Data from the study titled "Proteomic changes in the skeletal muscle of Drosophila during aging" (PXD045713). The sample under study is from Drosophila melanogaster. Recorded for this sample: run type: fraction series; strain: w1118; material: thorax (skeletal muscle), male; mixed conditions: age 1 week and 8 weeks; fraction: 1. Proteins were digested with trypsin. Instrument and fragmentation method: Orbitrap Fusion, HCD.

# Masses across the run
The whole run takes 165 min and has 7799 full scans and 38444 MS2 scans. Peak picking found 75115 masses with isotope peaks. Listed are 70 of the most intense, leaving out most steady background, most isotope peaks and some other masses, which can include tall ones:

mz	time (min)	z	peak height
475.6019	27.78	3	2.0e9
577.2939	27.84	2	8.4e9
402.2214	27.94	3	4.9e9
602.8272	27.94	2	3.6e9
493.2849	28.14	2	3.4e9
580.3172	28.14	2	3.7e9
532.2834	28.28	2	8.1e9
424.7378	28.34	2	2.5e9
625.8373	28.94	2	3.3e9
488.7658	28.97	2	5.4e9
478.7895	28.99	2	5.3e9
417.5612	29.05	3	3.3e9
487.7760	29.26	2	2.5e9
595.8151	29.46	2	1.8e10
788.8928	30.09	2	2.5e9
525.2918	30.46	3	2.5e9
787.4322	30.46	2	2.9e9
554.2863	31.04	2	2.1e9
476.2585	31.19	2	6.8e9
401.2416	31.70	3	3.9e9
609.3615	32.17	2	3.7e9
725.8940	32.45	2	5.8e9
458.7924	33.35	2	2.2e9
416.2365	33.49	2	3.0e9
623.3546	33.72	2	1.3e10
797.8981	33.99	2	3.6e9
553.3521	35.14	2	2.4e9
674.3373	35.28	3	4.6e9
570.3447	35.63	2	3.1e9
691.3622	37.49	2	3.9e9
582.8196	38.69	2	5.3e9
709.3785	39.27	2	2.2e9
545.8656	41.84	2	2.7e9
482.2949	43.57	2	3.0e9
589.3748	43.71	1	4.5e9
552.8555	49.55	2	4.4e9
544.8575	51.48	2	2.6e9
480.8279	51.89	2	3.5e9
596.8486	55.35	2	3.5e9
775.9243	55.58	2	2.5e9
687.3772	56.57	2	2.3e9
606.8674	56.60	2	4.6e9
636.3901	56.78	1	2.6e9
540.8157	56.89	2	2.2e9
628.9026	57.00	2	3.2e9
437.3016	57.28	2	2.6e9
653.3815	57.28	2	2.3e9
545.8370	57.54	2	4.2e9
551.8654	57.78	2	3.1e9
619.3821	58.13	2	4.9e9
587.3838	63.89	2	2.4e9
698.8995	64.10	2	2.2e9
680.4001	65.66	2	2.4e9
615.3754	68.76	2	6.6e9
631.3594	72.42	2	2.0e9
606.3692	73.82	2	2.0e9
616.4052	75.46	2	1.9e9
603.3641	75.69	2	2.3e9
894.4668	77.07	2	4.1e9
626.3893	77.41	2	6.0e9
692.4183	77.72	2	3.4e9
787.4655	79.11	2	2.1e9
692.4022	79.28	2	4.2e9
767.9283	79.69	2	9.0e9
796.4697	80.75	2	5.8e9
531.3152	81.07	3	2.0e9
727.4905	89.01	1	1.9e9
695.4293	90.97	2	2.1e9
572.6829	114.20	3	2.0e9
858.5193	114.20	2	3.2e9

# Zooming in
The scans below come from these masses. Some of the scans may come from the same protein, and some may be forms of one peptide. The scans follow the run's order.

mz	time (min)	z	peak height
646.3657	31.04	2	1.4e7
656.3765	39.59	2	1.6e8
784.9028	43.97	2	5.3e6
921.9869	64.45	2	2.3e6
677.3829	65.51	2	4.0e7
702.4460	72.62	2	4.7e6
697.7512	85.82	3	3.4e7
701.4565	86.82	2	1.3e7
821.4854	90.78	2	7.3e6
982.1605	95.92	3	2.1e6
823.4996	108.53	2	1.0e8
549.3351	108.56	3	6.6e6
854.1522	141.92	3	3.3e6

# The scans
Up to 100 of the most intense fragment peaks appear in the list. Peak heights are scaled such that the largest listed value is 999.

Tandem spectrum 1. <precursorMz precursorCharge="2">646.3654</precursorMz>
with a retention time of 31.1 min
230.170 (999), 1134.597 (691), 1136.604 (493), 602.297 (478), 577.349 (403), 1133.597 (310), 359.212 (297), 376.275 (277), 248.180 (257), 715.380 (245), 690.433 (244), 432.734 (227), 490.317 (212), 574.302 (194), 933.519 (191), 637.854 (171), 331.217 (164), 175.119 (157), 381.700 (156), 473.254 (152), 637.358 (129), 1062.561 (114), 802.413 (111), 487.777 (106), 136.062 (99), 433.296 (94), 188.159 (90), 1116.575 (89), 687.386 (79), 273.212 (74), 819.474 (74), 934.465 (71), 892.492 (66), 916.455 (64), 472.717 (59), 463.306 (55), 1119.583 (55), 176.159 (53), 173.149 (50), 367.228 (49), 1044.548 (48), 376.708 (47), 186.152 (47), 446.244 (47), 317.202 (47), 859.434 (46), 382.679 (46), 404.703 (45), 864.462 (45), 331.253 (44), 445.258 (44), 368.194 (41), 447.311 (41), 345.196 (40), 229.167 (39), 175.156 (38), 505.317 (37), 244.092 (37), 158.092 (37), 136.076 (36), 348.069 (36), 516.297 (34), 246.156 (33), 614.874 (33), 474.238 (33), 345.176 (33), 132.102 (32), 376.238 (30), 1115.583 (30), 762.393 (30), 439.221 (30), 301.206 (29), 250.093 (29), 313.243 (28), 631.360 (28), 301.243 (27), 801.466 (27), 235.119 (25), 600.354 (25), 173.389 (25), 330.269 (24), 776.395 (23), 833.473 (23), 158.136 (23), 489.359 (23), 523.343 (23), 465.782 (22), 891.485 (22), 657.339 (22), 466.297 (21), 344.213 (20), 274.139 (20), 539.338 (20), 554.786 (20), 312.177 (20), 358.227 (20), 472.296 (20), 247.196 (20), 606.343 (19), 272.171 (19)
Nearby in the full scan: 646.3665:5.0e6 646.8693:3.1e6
Candidate: [TMT6plex]-ENEISGGK[TMT6plex]
Reliability: confident, 99%
Alternative assignments: none
Protein: Molybdenum cofactor sulfurase (mal, Q9VRA2)
Annotation:
230.170: tag ion
331.217: a1
359.212: b1
376.275: y1
433.296: y2
445.258: a2
473.254: b2
490.317: y3
574.302: a3
577.349: y4
602.297: b3
637.358: prec-H2O^2+
637.854: prec-NH3^2+
687.386: a4
690.433: y5
715.380: b4
801.466: y6-H2O
802.413: b5
819.474: y6
859.434: b6
916.455: b7
933.519: y7

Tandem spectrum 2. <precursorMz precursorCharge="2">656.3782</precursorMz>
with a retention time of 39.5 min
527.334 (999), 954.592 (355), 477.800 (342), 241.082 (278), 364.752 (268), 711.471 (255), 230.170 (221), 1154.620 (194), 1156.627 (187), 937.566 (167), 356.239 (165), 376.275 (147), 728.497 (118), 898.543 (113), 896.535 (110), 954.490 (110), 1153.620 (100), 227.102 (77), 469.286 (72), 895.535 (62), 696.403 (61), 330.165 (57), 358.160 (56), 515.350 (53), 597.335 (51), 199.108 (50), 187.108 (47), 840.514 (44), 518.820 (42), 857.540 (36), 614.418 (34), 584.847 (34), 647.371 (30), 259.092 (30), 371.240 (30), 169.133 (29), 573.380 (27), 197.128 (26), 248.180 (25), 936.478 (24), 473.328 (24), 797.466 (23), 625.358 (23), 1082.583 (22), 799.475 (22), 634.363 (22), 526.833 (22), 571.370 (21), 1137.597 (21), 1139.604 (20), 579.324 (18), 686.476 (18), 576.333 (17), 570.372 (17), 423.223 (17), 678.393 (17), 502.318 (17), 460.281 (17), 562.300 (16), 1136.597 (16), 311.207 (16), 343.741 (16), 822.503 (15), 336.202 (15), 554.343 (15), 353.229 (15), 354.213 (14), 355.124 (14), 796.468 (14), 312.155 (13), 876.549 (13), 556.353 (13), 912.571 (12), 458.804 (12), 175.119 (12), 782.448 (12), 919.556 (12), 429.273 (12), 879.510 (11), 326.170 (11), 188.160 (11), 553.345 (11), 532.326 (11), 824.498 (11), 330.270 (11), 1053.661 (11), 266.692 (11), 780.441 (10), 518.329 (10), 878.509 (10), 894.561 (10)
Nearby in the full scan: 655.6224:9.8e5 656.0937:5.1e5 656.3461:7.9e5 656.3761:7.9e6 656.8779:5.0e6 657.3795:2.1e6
Candidate: [Acetyl]-TDVPEPVRK[TMT6plex]
Reliability: confident, 99%
Alternative assignments: none
Protein: Neurochondrin homolog (Neurochondrin, Q9VI25)
Annotation:
169.133: int(VP-CO)
197.128: int(VP)
199.108: int(PE-CO)
227.102: int(PE)
230.170: tag ion
241.082: b2-H2O
259.092: b2
312.155: int(DVP)
326.170: int(VPE)
330.165: a3
353.229: int(PVR)
356.239: y4-NH3^2+
358.160: b3
364.752: y4^2+
376.275: y1
423.223: int(VPEP)
429.273: y5^2+
469.286: y6-NH3^2+
477.800: y6^2+
515.350: y2-NH3
518.329: y7-H2O^2+
518.820: y7-NH3^2+
527.334: y7^2+
576.333: y8-NH3^2+
579.324: int(PEPVR)
584.847: y8^2+
614.418: y3-NH3
647.371: prec-H2O^2+
711.471: y4-NH3
728.497: y4
840.514: y5-NH3
857.540: y5
936.478: b8
937.566: y6-NH3
954.592: y6
1053.661: y7

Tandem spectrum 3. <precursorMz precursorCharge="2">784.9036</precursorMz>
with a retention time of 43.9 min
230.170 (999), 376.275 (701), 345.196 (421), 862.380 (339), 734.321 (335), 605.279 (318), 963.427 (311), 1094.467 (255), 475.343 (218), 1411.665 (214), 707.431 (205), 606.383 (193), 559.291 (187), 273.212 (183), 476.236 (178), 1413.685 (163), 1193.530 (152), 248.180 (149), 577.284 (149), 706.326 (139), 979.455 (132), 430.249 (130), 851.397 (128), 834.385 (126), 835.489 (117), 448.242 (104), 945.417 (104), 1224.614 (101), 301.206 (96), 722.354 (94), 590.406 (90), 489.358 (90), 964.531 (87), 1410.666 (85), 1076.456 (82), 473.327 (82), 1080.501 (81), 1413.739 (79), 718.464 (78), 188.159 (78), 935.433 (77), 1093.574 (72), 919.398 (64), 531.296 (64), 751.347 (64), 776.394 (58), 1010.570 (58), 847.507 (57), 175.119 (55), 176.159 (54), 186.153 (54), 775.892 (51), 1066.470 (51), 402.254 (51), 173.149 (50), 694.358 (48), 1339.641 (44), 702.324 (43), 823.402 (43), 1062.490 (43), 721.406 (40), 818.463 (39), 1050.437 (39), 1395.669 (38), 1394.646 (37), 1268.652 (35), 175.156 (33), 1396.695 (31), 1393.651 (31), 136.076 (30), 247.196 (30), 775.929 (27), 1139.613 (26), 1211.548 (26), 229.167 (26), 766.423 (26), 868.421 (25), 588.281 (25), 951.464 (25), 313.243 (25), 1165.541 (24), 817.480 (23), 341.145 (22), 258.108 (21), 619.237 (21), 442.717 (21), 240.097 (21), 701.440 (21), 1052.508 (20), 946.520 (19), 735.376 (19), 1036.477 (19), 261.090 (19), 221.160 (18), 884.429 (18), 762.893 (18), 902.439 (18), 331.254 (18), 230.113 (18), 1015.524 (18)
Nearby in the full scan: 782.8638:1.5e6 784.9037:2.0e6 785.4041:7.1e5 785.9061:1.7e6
Candidate: [TMT6plex]-DMEEQTMVK[TMT6plex]
Reliability: confident, 99%
Alternative assignments: none
Protein: BcDNA.GH06032 (BcDNA.GH06032, Q9Y139)
Annotation:
230.113: int(QT)
230.170: tag ion
240.097: int(EQ-H2O)
258.108: int(EQ)
261.090: int(ME)
345.196: b1
376.275: y1
448.242: a2
475.343: y2
476.236: b2
577.284: a3
605.279: b3
606.383: y3
706.326: a4
707.431: y4
734.321: b4
775.892: prec-H2O^2+
776.394: prec-NH3^2+
817.480: y5-H2O
818.463: y5-NH3
834.385: a5
835.489: y5
862.380: b5
935.433: a6
945.417: b6-H2O
946.520: y6-H2O
963.427: b6
964.531: y6
1066.470: a7
1076.456: b7-H2O
1093.574: y7
1094.467: b7
1165.541: a8
1193.530: b8
1224.614: y8

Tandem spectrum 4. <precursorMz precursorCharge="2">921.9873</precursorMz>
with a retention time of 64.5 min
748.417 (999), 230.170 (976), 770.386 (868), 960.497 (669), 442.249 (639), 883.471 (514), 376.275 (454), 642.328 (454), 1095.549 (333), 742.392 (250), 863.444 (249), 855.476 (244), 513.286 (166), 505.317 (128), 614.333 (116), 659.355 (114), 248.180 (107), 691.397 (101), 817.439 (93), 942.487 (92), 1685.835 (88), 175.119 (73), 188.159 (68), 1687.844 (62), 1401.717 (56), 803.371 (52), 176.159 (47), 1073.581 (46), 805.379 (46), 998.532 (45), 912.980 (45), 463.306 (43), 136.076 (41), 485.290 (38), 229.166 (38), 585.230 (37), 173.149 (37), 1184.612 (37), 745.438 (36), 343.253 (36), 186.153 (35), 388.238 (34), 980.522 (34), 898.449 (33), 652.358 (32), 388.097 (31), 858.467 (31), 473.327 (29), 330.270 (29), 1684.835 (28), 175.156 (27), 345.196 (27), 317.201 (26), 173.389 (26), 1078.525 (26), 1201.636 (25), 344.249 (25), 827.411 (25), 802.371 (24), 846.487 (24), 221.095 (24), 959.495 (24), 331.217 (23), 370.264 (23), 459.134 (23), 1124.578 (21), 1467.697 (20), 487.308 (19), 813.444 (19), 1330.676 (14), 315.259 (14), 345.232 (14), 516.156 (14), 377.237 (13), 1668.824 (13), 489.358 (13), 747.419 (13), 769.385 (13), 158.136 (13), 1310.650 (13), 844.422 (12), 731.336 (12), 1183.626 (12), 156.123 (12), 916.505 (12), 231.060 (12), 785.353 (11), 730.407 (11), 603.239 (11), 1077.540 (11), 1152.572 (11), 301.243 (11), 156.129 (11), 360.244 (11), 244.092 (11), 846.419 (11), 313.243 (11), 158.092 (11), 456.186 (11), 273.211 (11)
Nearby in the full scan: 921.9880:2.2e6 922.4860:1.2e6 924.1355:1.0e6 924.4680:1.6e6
Candidate: [TMT6plex]-PDAEQLPDGWEK[TMT6plex]
Reliability: confident, 99%
Alternative assignments: none
Protein: Putative peptidyl-prolyl cis-trans isomerase dodo (dod, P54353)
Annotation:
230.170: tag ion
376.275: y1
442.249: b2
456.186: int(PDGW)
485.290: a3
487.308: y2-H2O
505.317: y2
513.286: b3
585.230: int(PDGWE)
614.333: a4
642.328: b4
691.397: y3
730.407: y4-H2O
742.392: a5
748.417: y4
770.386: b5
846.419: y5-NH3
855.476: a6
863.444: y5
883.471: b6
912.980: prec-H2O^2+
942.487: y6-H2O
960.497: y6
980.522: b7
1073.581: y7
1077.540: b8-H2O
1078.525: b8-NH3
1095.549: b8
1124.578: a9
1152.572: b9
1183.626: y8-H2O
1184.612: y8-NH3
1201.636: y8
1330.676: y9
1401.717: y10
1467.697: b11

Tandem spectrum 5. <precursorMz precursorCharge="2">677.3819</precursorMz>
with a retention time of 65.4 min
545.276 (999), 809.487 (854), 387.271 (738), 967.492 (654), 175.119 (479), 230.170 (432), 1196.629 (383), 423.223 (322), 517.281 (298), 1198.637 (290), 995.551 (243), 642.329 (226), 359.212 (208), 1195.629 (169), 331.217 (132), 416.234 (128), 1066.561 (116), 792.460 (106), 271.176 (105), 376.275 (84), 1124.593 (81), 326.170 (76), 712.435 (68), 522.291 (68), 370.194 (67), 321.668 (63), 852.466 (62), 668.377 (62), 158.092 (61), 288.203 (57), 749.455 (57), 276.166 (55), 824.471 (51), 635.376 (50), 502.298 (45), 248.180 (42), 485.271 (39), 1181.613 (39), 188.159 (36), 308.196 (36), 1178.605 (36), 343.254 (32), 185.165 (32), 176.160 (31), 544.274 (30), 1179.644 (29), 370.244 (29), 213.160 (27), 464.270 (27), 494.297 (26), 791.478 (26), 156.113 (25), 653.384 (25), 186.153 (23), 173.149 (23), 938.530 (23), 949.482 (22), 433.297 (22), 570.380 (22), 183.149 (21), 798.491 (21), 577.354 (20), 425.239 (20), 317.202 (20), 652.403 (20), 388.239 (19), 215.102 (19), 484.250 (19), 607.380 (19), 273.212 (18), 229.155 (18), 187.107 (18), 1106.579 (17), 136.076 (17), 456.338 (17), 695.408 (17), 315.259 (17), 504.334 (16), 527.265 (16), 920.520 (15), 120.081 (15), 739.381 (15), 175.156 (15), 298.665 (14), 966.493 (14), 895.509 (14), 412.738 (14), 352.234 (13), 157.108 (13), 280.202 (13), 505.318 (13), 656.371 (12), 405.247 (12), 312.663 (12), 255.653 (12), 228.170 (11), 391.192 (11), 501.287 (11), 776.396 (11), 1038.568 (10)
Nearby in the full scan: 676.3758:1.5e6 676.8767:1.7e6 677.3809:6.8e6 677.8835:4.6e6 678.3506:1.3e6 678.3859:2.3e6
Candidate: [TMT6plex]-EGEPPIDVLR
Reliability: confident, 99%
Alternative assignments: none
Protein: Neurochondrin homolog (Neurochondrin, Q9VI25)
Annotation:
157.108: y1-H2O
158.092: y1-NH3
175.119: y1
185.165: int(VL-CO)
187.107: int(DV-CO)
213.160: int(VL)
215.102: int(DV)
230.170: tag ion
271.176: y2-NH3
288.203: y2
308.196: y5^2+
326.170: int(PID)
331.217: a1
359.212: b1
370.244: y3-NH3
387.271: y3
388.239: a2
405.247: y7^2+
416.234: b2
423.223: int(PPID)
425.239: int(PIDV)
485.271: y4-NH3
502.298: y4
517.281: a3
522.291: int(PPIDV)
527.265: b3-H2O
545.276: b3
635.376: int(PPIDVL)
642.329: b4
668.377: prec-H2O^2+
695.408: y6-NH3
712.435: y6
739.381: b5
791.478: y7-H2O
792.460: y7-NH3
809.487: y7
824.471: a6
852.466: b6
920.520: y8-H2O
938.530: y8
949.482: b7-H2O
967.492: b7
995.551: y9
1038.568: a8
1066.561: b8
1179.644: b9

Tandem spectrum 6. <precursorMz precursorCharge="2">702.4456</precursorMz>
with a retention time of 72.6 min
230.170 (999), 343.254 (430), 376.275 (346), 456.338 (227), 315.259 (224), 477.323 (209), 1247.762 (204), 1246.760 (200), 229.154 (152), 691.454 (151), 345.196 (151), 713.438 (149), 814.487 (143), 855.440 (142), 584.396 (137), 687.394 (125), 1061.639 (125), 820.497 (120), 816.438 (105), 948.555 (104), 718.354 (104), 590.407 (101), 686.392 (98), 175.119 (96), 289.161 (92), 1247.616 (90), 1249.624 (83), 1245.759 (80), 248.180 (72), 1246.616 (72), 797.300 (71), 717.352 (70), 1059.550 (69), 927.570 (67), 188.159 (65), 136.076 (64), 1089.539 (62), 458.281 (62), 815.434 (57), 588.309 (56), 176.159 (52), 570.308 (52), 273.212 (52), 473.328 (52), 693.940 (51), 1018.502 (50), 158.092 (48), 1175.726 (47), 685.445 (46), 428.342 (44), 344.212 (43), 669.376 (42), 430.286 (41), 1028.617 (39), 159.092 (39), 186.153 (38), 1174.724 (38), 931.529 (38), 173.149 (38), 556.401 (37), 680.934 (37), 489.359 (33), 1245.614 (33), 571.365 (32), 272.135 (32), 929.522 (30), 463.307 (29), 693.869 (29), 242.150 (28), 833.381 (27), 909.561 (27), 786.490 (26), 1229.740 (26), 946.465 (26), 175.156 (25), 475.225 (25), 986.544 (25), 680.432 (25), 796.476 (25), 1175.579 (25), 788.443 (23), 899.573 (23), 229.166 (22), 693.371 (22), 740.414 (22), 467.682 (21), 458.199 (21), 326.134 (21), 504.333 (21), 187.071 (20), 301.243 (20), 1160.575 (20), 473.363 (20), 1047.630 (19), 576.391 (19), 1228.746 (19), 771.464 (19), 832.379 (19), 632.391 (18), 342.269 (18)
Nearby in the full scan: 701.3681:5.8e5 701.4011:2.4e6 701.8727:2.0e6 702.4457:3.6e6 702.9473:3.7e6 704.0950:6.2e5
Candidate: [TMT6plex]-LLQETITK[TMT6plex]
Reliability: confident, 99%
Alternative assignments: none
Protein: Neurofibromin 1, isoform B (Nf1, Q9VBJ2)
Annotation:
230.170: tag ion
315.259: a1
343.254: b1
376.275: y1
428.342: a2
456.338: b2
477.323: y2
556.401: a3
584.396: b3
590.407: y3
685.445: a4
691.454: y4
713.438: b4
786.490: a5
796.476: b5-H2O
814.487: b5
820.497: y5
899.573: a6
909.561: b6-H2O
927.570: b6
931.529: y6-NH3
948.555: y6
1028.617: b7
1061.639: y7

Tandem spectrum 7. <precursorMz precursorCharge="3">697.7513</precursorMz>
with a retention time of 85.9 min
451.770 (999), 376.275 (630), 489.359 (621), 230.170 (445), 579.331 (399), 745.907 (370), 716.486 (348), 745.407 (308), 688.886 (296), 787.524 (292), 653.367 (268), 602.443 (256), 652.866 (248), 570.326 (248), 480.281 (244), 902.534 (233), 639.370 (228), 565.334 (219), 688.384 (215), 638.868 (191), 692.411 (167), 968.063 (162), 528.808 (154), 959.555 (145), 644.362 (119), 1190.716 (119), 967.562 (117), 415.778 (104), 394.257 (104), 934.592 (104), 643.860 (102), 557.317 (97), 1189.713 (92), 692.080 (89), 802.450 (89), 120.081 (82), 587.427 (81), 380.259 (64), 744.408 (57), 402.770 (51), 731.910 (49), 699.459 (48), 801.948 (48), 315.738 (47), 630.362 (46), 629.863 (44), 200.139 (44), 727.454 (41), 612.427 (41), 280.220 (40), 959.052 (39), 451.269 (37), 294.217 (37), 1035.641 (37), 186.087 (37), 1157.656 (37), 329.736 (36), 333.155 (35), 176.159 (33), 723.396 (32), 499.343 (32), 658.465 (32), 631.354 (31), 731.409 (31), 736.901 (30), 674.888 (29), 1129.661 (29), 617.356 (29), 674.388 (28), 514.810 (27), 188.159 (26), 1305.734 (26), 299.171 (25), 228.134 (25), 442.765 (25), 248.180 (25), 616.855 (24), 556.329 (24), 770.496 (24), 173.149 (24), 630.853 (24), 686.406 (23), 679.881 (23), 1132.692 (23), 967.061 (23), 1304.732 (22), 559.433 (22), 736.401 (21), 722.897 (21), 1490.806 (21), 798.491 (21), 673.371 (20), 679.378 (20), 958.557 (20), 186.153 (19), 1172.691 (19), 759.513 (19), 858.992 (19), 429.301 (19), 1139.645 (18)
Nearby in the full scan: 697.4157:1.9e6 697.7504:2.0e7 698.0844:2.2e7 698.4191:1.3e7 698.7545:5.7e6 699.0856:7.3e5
Candidate: [TMT6plex]-K[TMT6plex]AEDGPTFANLLK[TMT6plex]
Reliability: confident, 99%
Alternative assignments: none
Protein: Neurochondrin homolog (Neurochondrin, Q9VI25)
Annotation:
120.081: imm(F)
186.087: int(AN)
200.139: int(NL-CO)
228.134: int(NL)
230.170: tag ion
294.217: b1^2+
299.171: int(ANL)
329.736: b2^2+
333.155: int(FAN)
376.275: y1
394.257: b3^2+
442.765: b4-H2O^2+
451.770: b4^2+
480.281: b5^2+
489.359: y2
528.808: b6^2+
559.433: a1
570.326: b7-H2O^2+
579.331: b7^2+
587.427: b1
602.443: y3
643.860: b8-H2O^2+
644.362: b8-H2O^2+ 13C
652.866: b8^2+
653.367: b8^2+ 13C
658.465: b2
679.378: b9-H2O^2+
679.881: b9-H2O^2+ 13C
688.384: b9^2+
688.886: b9^2+ 13C
692.080: prec-NH3^3+
692.411: prec-NH3^3+ 13C
699.459: y4-NH3
716.486: y4
736.401: b10-H2O^2+
736.901: b10-H2O^2+ 13C
745.407: b10^2+
745.907: b10^2+ 13C
759.513: a3
787.524: y5
801.948: b11^2+
802.450: b11^2+ 13C
902.534: b4
934.592: y6
959.555: b5
1035.641: y7
1129.661: a7
1132.692: y8
1139.645: b7-H2O
1157.656: b7
1172.691: y9-NH3
1189.713: y9
1190.716: y9 13C
1304.732: b8
1305.734: b8 13C

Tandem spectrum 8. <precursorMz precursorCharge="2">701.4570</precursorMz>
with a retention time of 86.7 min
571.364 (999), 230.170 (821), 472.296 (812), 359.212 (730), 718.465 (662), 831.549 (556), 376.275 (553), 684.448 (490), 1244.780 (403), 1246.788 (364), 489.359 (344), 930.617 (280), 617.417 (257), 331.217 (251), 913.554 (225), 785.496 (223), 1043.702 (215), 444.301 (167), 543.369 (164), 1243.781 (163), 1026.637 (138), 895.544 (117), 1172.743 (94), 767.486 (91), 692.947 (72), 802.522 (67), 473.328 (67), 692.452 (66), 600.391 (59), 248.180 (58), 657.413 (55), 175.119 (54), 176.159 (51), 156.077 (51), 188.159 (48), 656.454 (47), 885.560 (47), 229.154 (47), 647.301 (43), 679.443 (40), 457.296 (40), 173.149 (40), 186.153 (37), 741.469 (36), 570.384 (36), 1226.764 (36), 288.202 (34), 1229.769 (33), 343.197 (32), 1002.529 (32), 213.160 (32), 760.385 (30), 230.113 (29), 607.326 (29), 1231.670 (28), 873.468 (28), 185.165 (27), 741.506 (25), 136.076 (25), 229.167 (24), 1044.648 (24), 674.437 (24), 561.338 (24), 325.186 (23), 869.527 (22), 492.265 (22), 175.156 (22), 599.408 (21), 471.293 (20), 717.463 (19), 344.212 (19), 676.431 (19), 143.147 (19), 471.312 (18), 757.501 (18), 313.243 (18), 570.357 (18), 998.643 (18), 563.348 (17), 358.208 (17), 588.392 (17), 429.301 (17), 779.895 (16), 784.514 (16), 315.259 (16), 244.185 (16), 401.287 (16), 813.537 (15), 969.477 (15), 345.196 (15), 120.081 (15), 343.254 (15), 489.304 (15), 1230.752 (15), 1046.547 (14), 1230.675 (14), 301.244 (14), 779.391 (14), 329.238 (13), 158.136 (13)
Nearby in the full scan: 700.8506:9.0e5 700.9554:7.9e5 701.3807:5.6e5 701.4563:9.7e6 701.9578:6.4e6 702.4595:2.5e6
Candidate: [TMT6plex]-ELVITQLK[TMT6plex]
Reliability: confident, 99%
Alternative assignments: none
Protein: BcDNA.GH06032 (BcDNA.GH06032, Q9Y139)
Annotation:
185.165: int(LV-CO)
213.160: int(LV)
230.113: int(TQ)
230.170: tag ion
325.186: int(ITQ-H2O)
331.217: a1
343.197: int(ITQ)
359.212: b1
376.275: y1
444.301: a2
457.296: y6-NH3^2+
472.296: b2
489.359: y2
543.369: a3
571.364: b3
599.408: y3-H2O
600.391: y3-NH3
617.417: y3
656.454: a4
684.448: b4
692.452: prec-H2O^2+
692.947: prec-NH3^2+
718.465: y4
757.501: a5
767.486: b5-H2O
785.496: b5
813.537: y5-H2O
831.549: y5
885.560: a6
895.544: b6-H2O
913.554: b6
930.617: y6
998.643: a7
1026.637: b7
1043.702: y7

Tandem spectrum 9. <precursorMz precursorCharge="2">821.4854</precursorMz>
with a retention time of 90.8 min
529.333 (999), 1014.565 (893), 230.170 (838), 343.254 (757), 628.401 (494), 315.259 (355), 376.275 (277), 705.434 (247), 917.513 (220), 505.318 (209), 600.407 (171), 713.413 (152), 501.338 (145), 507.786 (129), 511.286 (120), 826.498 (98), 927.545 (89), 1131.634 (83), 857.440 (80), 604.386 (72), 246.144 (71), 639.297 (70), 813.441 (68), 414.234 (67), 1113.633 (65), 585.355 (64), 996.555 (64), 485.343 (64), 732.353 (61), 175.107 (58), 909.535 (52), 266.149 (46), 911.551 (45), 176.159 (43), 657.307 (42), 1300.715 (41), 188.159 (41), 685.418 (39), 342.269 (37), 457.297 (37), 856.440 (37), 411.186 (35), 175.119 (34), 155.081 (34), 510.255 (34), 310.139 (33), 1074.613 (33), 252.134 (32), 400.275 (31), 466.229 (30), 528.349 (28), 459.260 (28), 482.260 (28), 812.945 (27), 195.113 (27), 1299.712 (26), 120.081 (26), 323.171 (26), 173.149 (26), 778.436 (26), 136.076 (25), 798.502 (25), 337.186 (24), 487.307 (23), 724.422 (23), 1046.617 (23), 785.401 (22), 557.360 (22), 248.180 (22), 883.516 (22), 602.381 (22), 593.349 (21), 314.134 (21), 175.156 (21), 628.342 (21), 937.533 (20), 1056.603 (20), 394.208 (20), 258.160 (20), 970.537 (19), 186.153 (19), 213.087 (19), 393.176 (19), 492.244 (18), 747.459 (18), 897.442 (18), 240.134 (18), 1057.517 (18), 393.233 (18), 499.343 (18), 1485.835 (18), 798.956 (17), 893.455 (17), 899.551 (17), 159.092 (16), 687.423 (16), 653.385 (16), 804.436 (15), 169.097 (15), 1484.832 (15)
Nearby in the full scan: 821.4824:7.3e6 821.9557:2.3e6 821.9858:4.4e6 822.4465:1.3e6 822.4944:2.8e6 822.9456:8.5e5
Candidate: [TMT6plex]-IWVPPDTVEK[TMT6plex]
Reliability: confident, 98%
Alternative assignments: none
Protein: IP09831p (NimB5, Q9VJU6)
Annotation:
159.092: imm(W)
195.113: int(PP)
213.087: int(PD)
230.170: tag ion
310.139: int(PPD)
314.134: int(PDT)
315.259: a1
343.254: b1
376.275: y1
411.186: int(PPDT)
459.260: y6^2+
487.307: y2-H2O
501.338: a2
505.318: y2
507.786: y7^2+
510.255: int(PPDTV)
529.333: b2
600.407: a3
604.386: y3
628.401: b3
639.297: int(PPDTVE)
687.423: y4-H2O
705.434: y4
909.535: a6
917.513: y6
937.533: b6
996.555: y7-H2O
1014.565: y7
1113.633: y8
1299.712: y9
1300.715: y9 13C

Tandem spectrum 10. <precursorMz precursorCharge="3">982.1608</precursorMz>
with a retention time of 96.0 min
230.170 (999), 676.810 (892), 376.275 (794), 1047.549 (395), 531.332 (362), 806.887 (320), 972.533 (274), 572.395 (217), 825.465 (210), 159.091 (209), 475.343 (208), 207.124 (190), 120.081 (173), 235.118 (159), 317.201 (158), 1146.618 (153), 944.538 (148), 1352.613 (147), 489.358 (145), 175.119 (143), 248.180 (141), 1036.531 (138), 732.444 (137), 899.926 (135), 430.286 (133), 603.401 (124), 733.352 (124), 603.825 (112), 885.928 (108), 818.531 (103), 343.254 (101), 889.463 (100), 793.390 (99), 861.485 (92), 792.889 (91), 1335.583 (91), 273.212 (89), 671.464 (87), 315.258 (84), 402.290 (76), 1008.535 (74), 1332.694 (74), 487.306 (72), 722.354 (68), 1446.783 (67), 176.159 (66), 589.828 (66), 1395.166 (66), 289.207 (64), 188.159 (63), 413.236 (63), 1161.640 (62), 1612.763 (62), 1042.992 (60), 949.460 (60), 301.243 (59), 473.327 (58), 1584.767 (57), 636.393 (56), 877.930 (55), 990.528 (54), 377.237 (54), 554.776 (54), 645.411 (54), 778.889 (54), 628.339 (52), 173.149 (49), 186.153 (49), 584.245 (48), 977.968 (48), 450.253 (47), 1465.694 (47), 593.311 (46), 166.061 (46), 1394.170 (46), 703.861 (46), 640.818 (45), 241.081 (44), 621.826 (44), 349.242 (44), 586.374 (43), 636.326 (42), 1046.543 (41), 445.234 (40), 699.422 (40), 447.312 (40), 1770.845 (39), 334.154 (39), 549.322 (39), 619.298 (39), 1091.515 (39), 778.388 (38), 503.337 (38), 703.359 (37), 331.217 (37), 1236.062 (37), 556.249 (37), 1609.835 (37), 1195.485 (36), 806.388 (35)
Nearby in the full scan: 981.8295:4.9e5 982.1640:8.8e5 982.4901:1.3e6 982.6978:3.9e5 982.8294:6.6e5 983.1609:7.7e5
Candidate: [TMT6plex]-FSEERTEEDIFWVGEEEQVK[TMT6plex]
Reliability: confident, 99%
Alternative assignments: none
Protein: SD11922p (Spn55B, Q7JV69)
Annotation:
120.081: imm(F)
159.091: imm(W)
230.170: tag ion
334.154: int(FW)
349.242: a1
376.275: y1
377.237: b1
475.343: y2
554.776: b7^2+
586.374: y3-NH3
593.311: b3
603.401: y3
619.298: b8^2+
676.810: b9^2+
722.354: b4
732.444: y4
733.352: b10^2+
806.887: b11^2+
861.485: y5
899.926: b12^2+
949.460: b13^2+
977.968: b14^2+
990.528: y6
1047.549: y7
1091.515: b7-NH3
1146.618: y8
1332.694: y9
1335.583: b9-NH3
1352.613: b9
1465.694: b10
1584.767: a11
1612.763: b11

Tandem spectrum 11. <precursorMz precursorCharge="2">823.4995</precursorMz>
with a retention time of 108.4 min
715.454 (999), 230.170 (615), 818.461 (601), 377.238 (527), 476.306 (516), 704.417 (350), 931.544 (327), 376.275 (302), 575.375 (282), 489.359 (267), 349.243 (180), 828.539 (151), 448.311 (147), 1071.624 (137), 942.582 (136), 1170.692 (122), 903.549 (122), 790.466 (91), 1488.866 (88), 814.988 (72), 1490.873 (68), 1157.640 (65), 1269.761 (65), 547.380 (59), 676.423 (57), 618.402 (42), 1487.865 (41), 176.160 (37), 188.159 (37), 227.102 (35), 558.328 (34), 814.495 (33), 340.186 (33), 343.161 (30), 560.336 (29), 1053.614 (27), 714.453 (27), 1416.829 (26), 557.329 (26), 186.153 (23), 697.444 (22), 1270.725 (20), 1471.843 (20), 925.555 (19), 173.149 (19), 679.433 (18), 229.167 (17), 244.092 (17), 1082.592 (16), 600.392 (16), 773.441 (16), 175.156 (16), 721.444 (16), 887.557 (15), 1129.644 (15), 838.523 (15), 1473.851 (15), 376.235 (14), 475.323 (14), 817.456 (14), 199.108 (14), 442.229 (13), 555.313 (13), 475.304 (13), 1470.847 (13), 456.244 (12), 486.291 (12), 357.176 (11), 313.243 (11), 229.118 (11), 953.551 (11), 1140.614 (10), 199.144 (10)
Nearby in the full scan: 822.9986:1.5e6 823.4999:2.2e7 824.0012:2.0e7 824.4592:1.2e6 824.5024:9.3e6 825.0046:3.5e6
Candidate: [TMT6plex]-FVVENLPELK[TMT6plex]
Reliability: confident, 99%
Alternative assignments: none
Protein: Neurochondrin homolog (Neurochondrin, Q9VI25)
Annotation:
199.108: int(PE-CO)
199.144: int(VV)
227.102: int(PE)
229.118: int(VE)
230.170: tag ion
244.092: int(EN)
340.186: int(LPE)
343.161: int(VEN)
349.243: a1
357.176: int(ENL)
376.275: y1
377.238: b1
442.229: int(VVEN)
448.311: a2
456.244: int(VENL)
476.306: b2
489.359: y2
547.380: a3
575.375: b3
600.392: y3-H2O
618.402: y3
676.423: a4
697.444: y4-H2O
704.417: b4
715.454: y4
790.466: a5
814.495: prec-H2O^2+
814.988: prec-NH3^2+
818.461: b5
828.539: y5
903.549: a6
925.555: y6-NH3
931.544: b6
942.582: y6
1053.614: y7-H2O
1071.624: y7
1129.644: a8
1140.614: b8-NH3
1157.640: b8
1170.692: y8
1269.761: y9
1270.725: b9

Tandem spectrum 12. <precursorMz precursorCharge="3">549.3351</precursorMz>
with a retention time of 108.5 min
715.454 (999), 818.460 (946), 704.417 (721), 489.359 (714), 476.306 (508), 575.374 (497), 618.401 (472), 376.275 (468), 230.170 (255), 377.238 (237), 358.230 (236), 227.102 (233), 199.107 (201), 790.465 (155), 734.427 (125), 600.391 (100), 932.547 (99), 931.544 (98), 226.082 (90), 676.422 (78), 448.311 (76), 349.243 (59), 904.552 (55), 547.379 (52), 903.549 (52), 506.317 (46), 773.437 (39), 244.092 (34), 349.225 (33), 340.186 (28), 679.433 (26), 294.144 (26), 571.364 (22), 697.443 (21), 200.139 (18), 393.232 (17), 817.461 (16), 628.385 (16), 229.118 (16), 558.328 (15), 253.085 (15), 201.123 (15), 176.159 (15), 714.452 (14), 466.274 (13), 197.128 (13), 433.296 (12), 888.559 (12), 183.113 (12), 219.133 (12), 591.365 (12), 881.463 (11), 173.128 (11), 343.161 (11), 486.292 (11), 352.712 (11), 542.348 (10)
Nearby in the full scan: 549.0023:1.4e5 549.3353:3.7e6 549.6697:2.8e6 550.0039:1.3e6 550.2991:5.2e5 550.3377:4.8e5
The same neutral mass as scan 11, at another charge and at about the same time. Shared peaks include that scan's b3, b4, b5, b6, y1, y2, y3 and y4.
Candidate: [TMT6plex]-FVVENLPELK[TMT6plex]
Reliability: confident, 99%
Alternative assignments: none
Protein: Neurochondrin homolog (Neurochondrin, Q9VI25)
Annotation:
199.107: int(PE-CO)
201.123: int(VE-CO)
226.082: int(EN-H2O)
227.102: int(PE)
229.118: int(VE)
230.170: tag ion
244.092: int(EN)
340.186: int(LPE)
343.161: int(VEN)
349.225: y4-H2O^2+
349.243: a1
358.230: y4^2+
376.275: y1
377.238: b1
448.311: a2
476.306: b2
489.359: y2
547.379: a3
575.374: b3
600.391: y3-H2O
618.401: y3
676.422: a4
697.443: y4-H2O
704.417: b4
715.454: y4
790.465: a5
818.460: b5
903.549: a6
904.552: a6 13C
931.544: b6
932.547: b6 13C

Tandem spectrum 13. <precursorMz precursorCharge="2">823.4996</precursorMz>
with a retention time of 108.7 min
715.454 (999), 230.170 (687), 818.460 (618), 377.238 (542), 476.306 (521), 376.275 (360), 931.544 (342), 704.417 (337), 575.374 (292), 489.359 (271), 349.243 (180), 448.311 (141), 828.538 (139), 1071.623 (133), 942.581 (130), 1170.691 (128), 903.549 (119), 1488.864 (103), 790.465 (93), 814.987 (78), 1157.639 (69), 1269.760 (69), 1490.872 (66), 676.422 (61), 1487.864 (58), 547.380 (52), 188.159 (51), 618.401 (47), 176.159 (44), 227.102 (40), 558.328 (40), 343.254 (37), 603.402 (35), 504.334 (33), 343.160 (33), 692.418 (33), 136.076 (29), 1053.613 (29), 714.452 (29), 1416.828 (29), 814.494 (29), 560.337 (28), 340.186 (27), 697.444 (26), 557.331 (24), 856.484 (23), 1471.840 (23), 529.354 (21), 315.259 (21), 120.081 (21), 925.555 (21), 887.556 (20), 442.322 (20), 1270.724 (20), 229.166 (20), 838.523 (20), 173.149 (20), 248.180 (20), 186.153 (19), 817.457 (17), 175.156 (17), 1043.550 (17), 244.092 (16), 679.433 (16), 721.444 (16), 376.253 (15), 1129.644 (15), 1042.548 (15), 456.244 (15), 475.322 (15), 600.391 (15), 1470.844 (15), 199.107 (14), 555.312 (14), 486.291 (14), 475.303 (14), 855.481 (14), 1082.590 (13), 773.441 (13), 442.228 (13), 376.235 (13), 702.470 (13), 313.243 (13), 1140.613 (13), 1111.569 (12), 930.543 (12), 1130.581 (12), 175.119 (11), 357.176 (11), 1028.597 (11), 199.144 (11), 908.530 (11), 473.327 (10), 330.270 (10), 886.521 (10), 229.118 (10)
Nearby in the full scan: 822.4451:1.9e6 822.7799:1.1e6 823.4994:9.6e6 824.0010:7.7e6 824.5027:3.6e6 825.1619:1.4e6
Same precursor as scan 11 and at about the same time. The peaks in common include that scan's y2, y3, y4, y5, y6, y7, y8 and y9.
Candidate: [TMT6plex]-FVVENLPELK[TMT6plex]
Reliability: confident, 99%
Alternative assignments: none
Protein: Neurochondrin homolog (Neurochondrin, Q9VI25)
Annotation:
120.081: imm(F)
199.107: int(PE-CO)
199.144: int(VV)
227.102: int(PE)
229.118: int(VE)
230.170: tag ion
244.092: int(EN)
340.186: int(LPE)
343.160: int(VEN)
349.243: a1
357.176: int(ENL)
376.275: y1
377.238: b1
442.228: int(VVEN)
448.311: a2
456.244: int(VENL)
476.306: b2
489.359: y2
547.380: a3
575.374: b3
600.391: y3-H2O
618.401: y3
676.422: a4
697.444: y4-H2O
704.417: b4
715.454: y4
790.465: a5
814.494: prec-H2O^2+
814.987: prec-NH3^2+
818.460: b5
828.538: y5
903.549: a6
925.555: y6-NH3
931.544: b6
942.581: y6
1028.597: b7
1053.613: y7-H2O
1071.623: y7
1129.644: a8
1140.613: b8-NH3
1157.639: b8
1170.691: y8
1269.760: y9
1270.724: b9

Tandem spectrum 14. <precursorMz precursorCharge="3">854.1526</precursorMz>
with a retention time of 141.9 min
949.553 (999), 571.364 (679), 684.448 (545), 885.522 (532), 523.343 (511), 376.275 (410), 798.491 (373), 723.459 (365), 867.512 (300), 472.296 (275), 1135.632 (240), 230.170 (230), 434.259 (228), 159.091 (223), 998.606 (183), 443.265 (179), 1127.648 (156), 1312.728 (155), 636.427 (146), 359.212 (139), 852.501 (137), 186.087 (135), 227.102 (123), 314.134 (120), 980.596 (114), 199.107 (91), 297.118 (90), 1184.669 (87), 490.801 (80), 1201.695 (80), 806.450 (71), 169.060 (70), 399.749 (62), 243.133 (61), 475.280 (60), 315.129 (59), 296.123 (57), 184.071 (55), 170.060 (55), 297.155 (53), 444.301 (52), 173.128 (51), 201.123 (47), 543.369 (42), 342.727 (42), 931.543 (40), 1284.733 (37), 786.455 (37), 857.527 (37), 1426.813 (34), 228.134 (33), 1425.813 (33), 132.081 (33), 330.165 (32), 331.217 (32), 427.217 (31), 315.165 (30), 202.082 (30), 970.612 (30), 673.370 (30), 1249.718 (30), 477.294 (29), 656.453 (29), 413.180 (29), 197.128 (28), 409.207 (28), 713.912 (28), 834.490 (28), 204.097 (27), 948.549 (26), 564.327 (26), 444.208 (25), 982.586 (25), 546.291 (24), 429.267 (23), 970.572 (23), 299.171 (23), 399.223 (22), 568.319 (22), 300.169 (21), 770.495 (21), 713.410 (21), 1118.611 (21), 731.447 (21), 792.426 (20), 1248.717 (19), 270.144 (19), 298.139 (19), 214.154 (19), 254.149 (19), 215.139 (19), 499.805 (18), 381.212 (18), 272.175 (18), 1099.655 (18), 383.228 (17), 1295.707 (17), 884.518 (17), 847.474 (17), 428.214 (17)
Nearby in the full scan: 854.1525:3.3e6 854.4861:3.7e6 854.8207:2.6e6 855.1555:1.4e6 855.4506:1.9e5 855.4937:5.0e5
Candidate: [TMT6plex]-EIVINSLEGQIWPESLFK[TMT6plex]
Reliability: confident, 99%
Alternative assignments: none
Protein: Neurochondrin homolog (Neurochondrin, Q9VI25)
Annotation:
159.091: imm(W)
173.128: int(SL-CO)
184.071: int(NS-H2O)
186.087: int(GQ)
199.107: int(PE-CO)
201.123: int(SL)
202.082: int(NS)
215.139: int(LE-CO)
227.102: int(PE)
228.134: int(IN)
230.170: tag ion
243.133: int(LE)
272.175: int(IW-CO)
296.123: int(PES-H2O)
297.118: int(EGQ-H2O)
297.155: int(INS-H2O)
299.171: int(GQI)
300.169: int(IW)
314.134: int(PES)
315.129: int(EGQ)
315.165: int(INS)
330.165: int(SLE)
331.217: a1
359.212: b1
376.275: y1
413.180: int(WPE)
427.217: int(PESL)
428.214: int(LEGQ)
444.208: int(NSLE)
444.301: a2
472.296: b2
475.280: y6^2+
523.343: y2
543.369: a3
568.319: y7^2+
571.364: b3
636.427: y3
656.453: a4
684.448: b4
723.459: y4
770.495: a5
798.491: b5
834.490: y5-H2O
852.501: y5
857.527: a6
867.512: b6-H2O
885.522: b6
931.543: y6-H2O
949.553: y6
970.612: a7
980.596: b7-H2O
998.606: b7
1099.655: a8
1118.611: y7-NH3
1127.648: b8
1135.632: y7
1184.669: b9
1248.717: y8
1249.718: y8 13C
1284.733: a10
1295.707: b10-NH3
1312.728: b10
1425.813: b11
1426.813: b11 13C

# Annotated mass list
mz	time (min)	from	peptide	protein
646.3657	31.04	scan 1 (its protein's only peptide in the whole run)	[TMT6plex]-ENEISGGK[TMT6plex]	mal (rests on one peptide)
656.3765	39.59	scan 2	[Acetyl]-TDVPEPVRK[TMT6plex]	Neurochondrin
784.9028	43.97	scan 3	[TMT6plex]-DMEEQTMVK[TMT6plex]	BcDNA.GH06032 (Q9Y139)
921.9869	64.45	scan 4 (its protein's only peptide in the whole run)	[TMT6plex]-PDAEQLPDGWEK[TMT6plex]	dod (rests on one peptide)
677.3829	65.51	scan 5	[TMT6plex]-EGEPPIDVLR	Neurochondrin
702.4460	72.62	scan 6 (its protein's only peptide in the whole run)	[TMT6plex]-LLQETITK[TMT6plex]	Nf1 (rests on one peptide)
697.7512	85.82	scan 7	[TMT6plex]-K[TMT6plex]AEDGPTFANLLK[TMT6plex]	Neurochondrin
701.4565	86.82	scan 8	[TMT6plex]-ELVITQLK[TMT6plex]	BcDNA.GH06032 (Q9Y139)
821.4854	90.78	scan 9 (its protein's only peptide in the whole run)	[TMT6plex]-IWVPPDTVEK[TMT6plex]	NimB5 (rests on one peptide)
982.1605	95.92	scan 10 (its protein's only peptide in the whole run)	[TMT6plex]-FSEERTEEDIFWVGEEEQVK[TMT6plex]	Spn55B (rests on one peptide)
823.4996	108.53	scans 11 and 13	[TMT6plex]-FVVENLPELK[TMT6plex]	Neurochondrin
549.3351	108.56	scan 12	[TMT6plex]-FVVENLPELK[TMT6plex]	Neurochondrin
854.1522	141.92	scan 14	[TMT6plex]-EIVINSLEGQIWPESLFK[TMT6plex]	Neurochondrin

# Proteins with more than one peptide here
- Scans 2, 5, 7, 11, 12, 13 and 14: 5 peptides of Neurochondrin homolog (Neurochondrin, Q9VI25). These scans cover residues 2-10, 226-243, 429-438 and 532-554 of its 723 residues.
- Scans 3 and 8: 2 peptides of BcDNA.GH06032 (BcDNA.GH06032, Q9Y139). These scans cover residues 854-861 and 953-961 of its 1225 residues.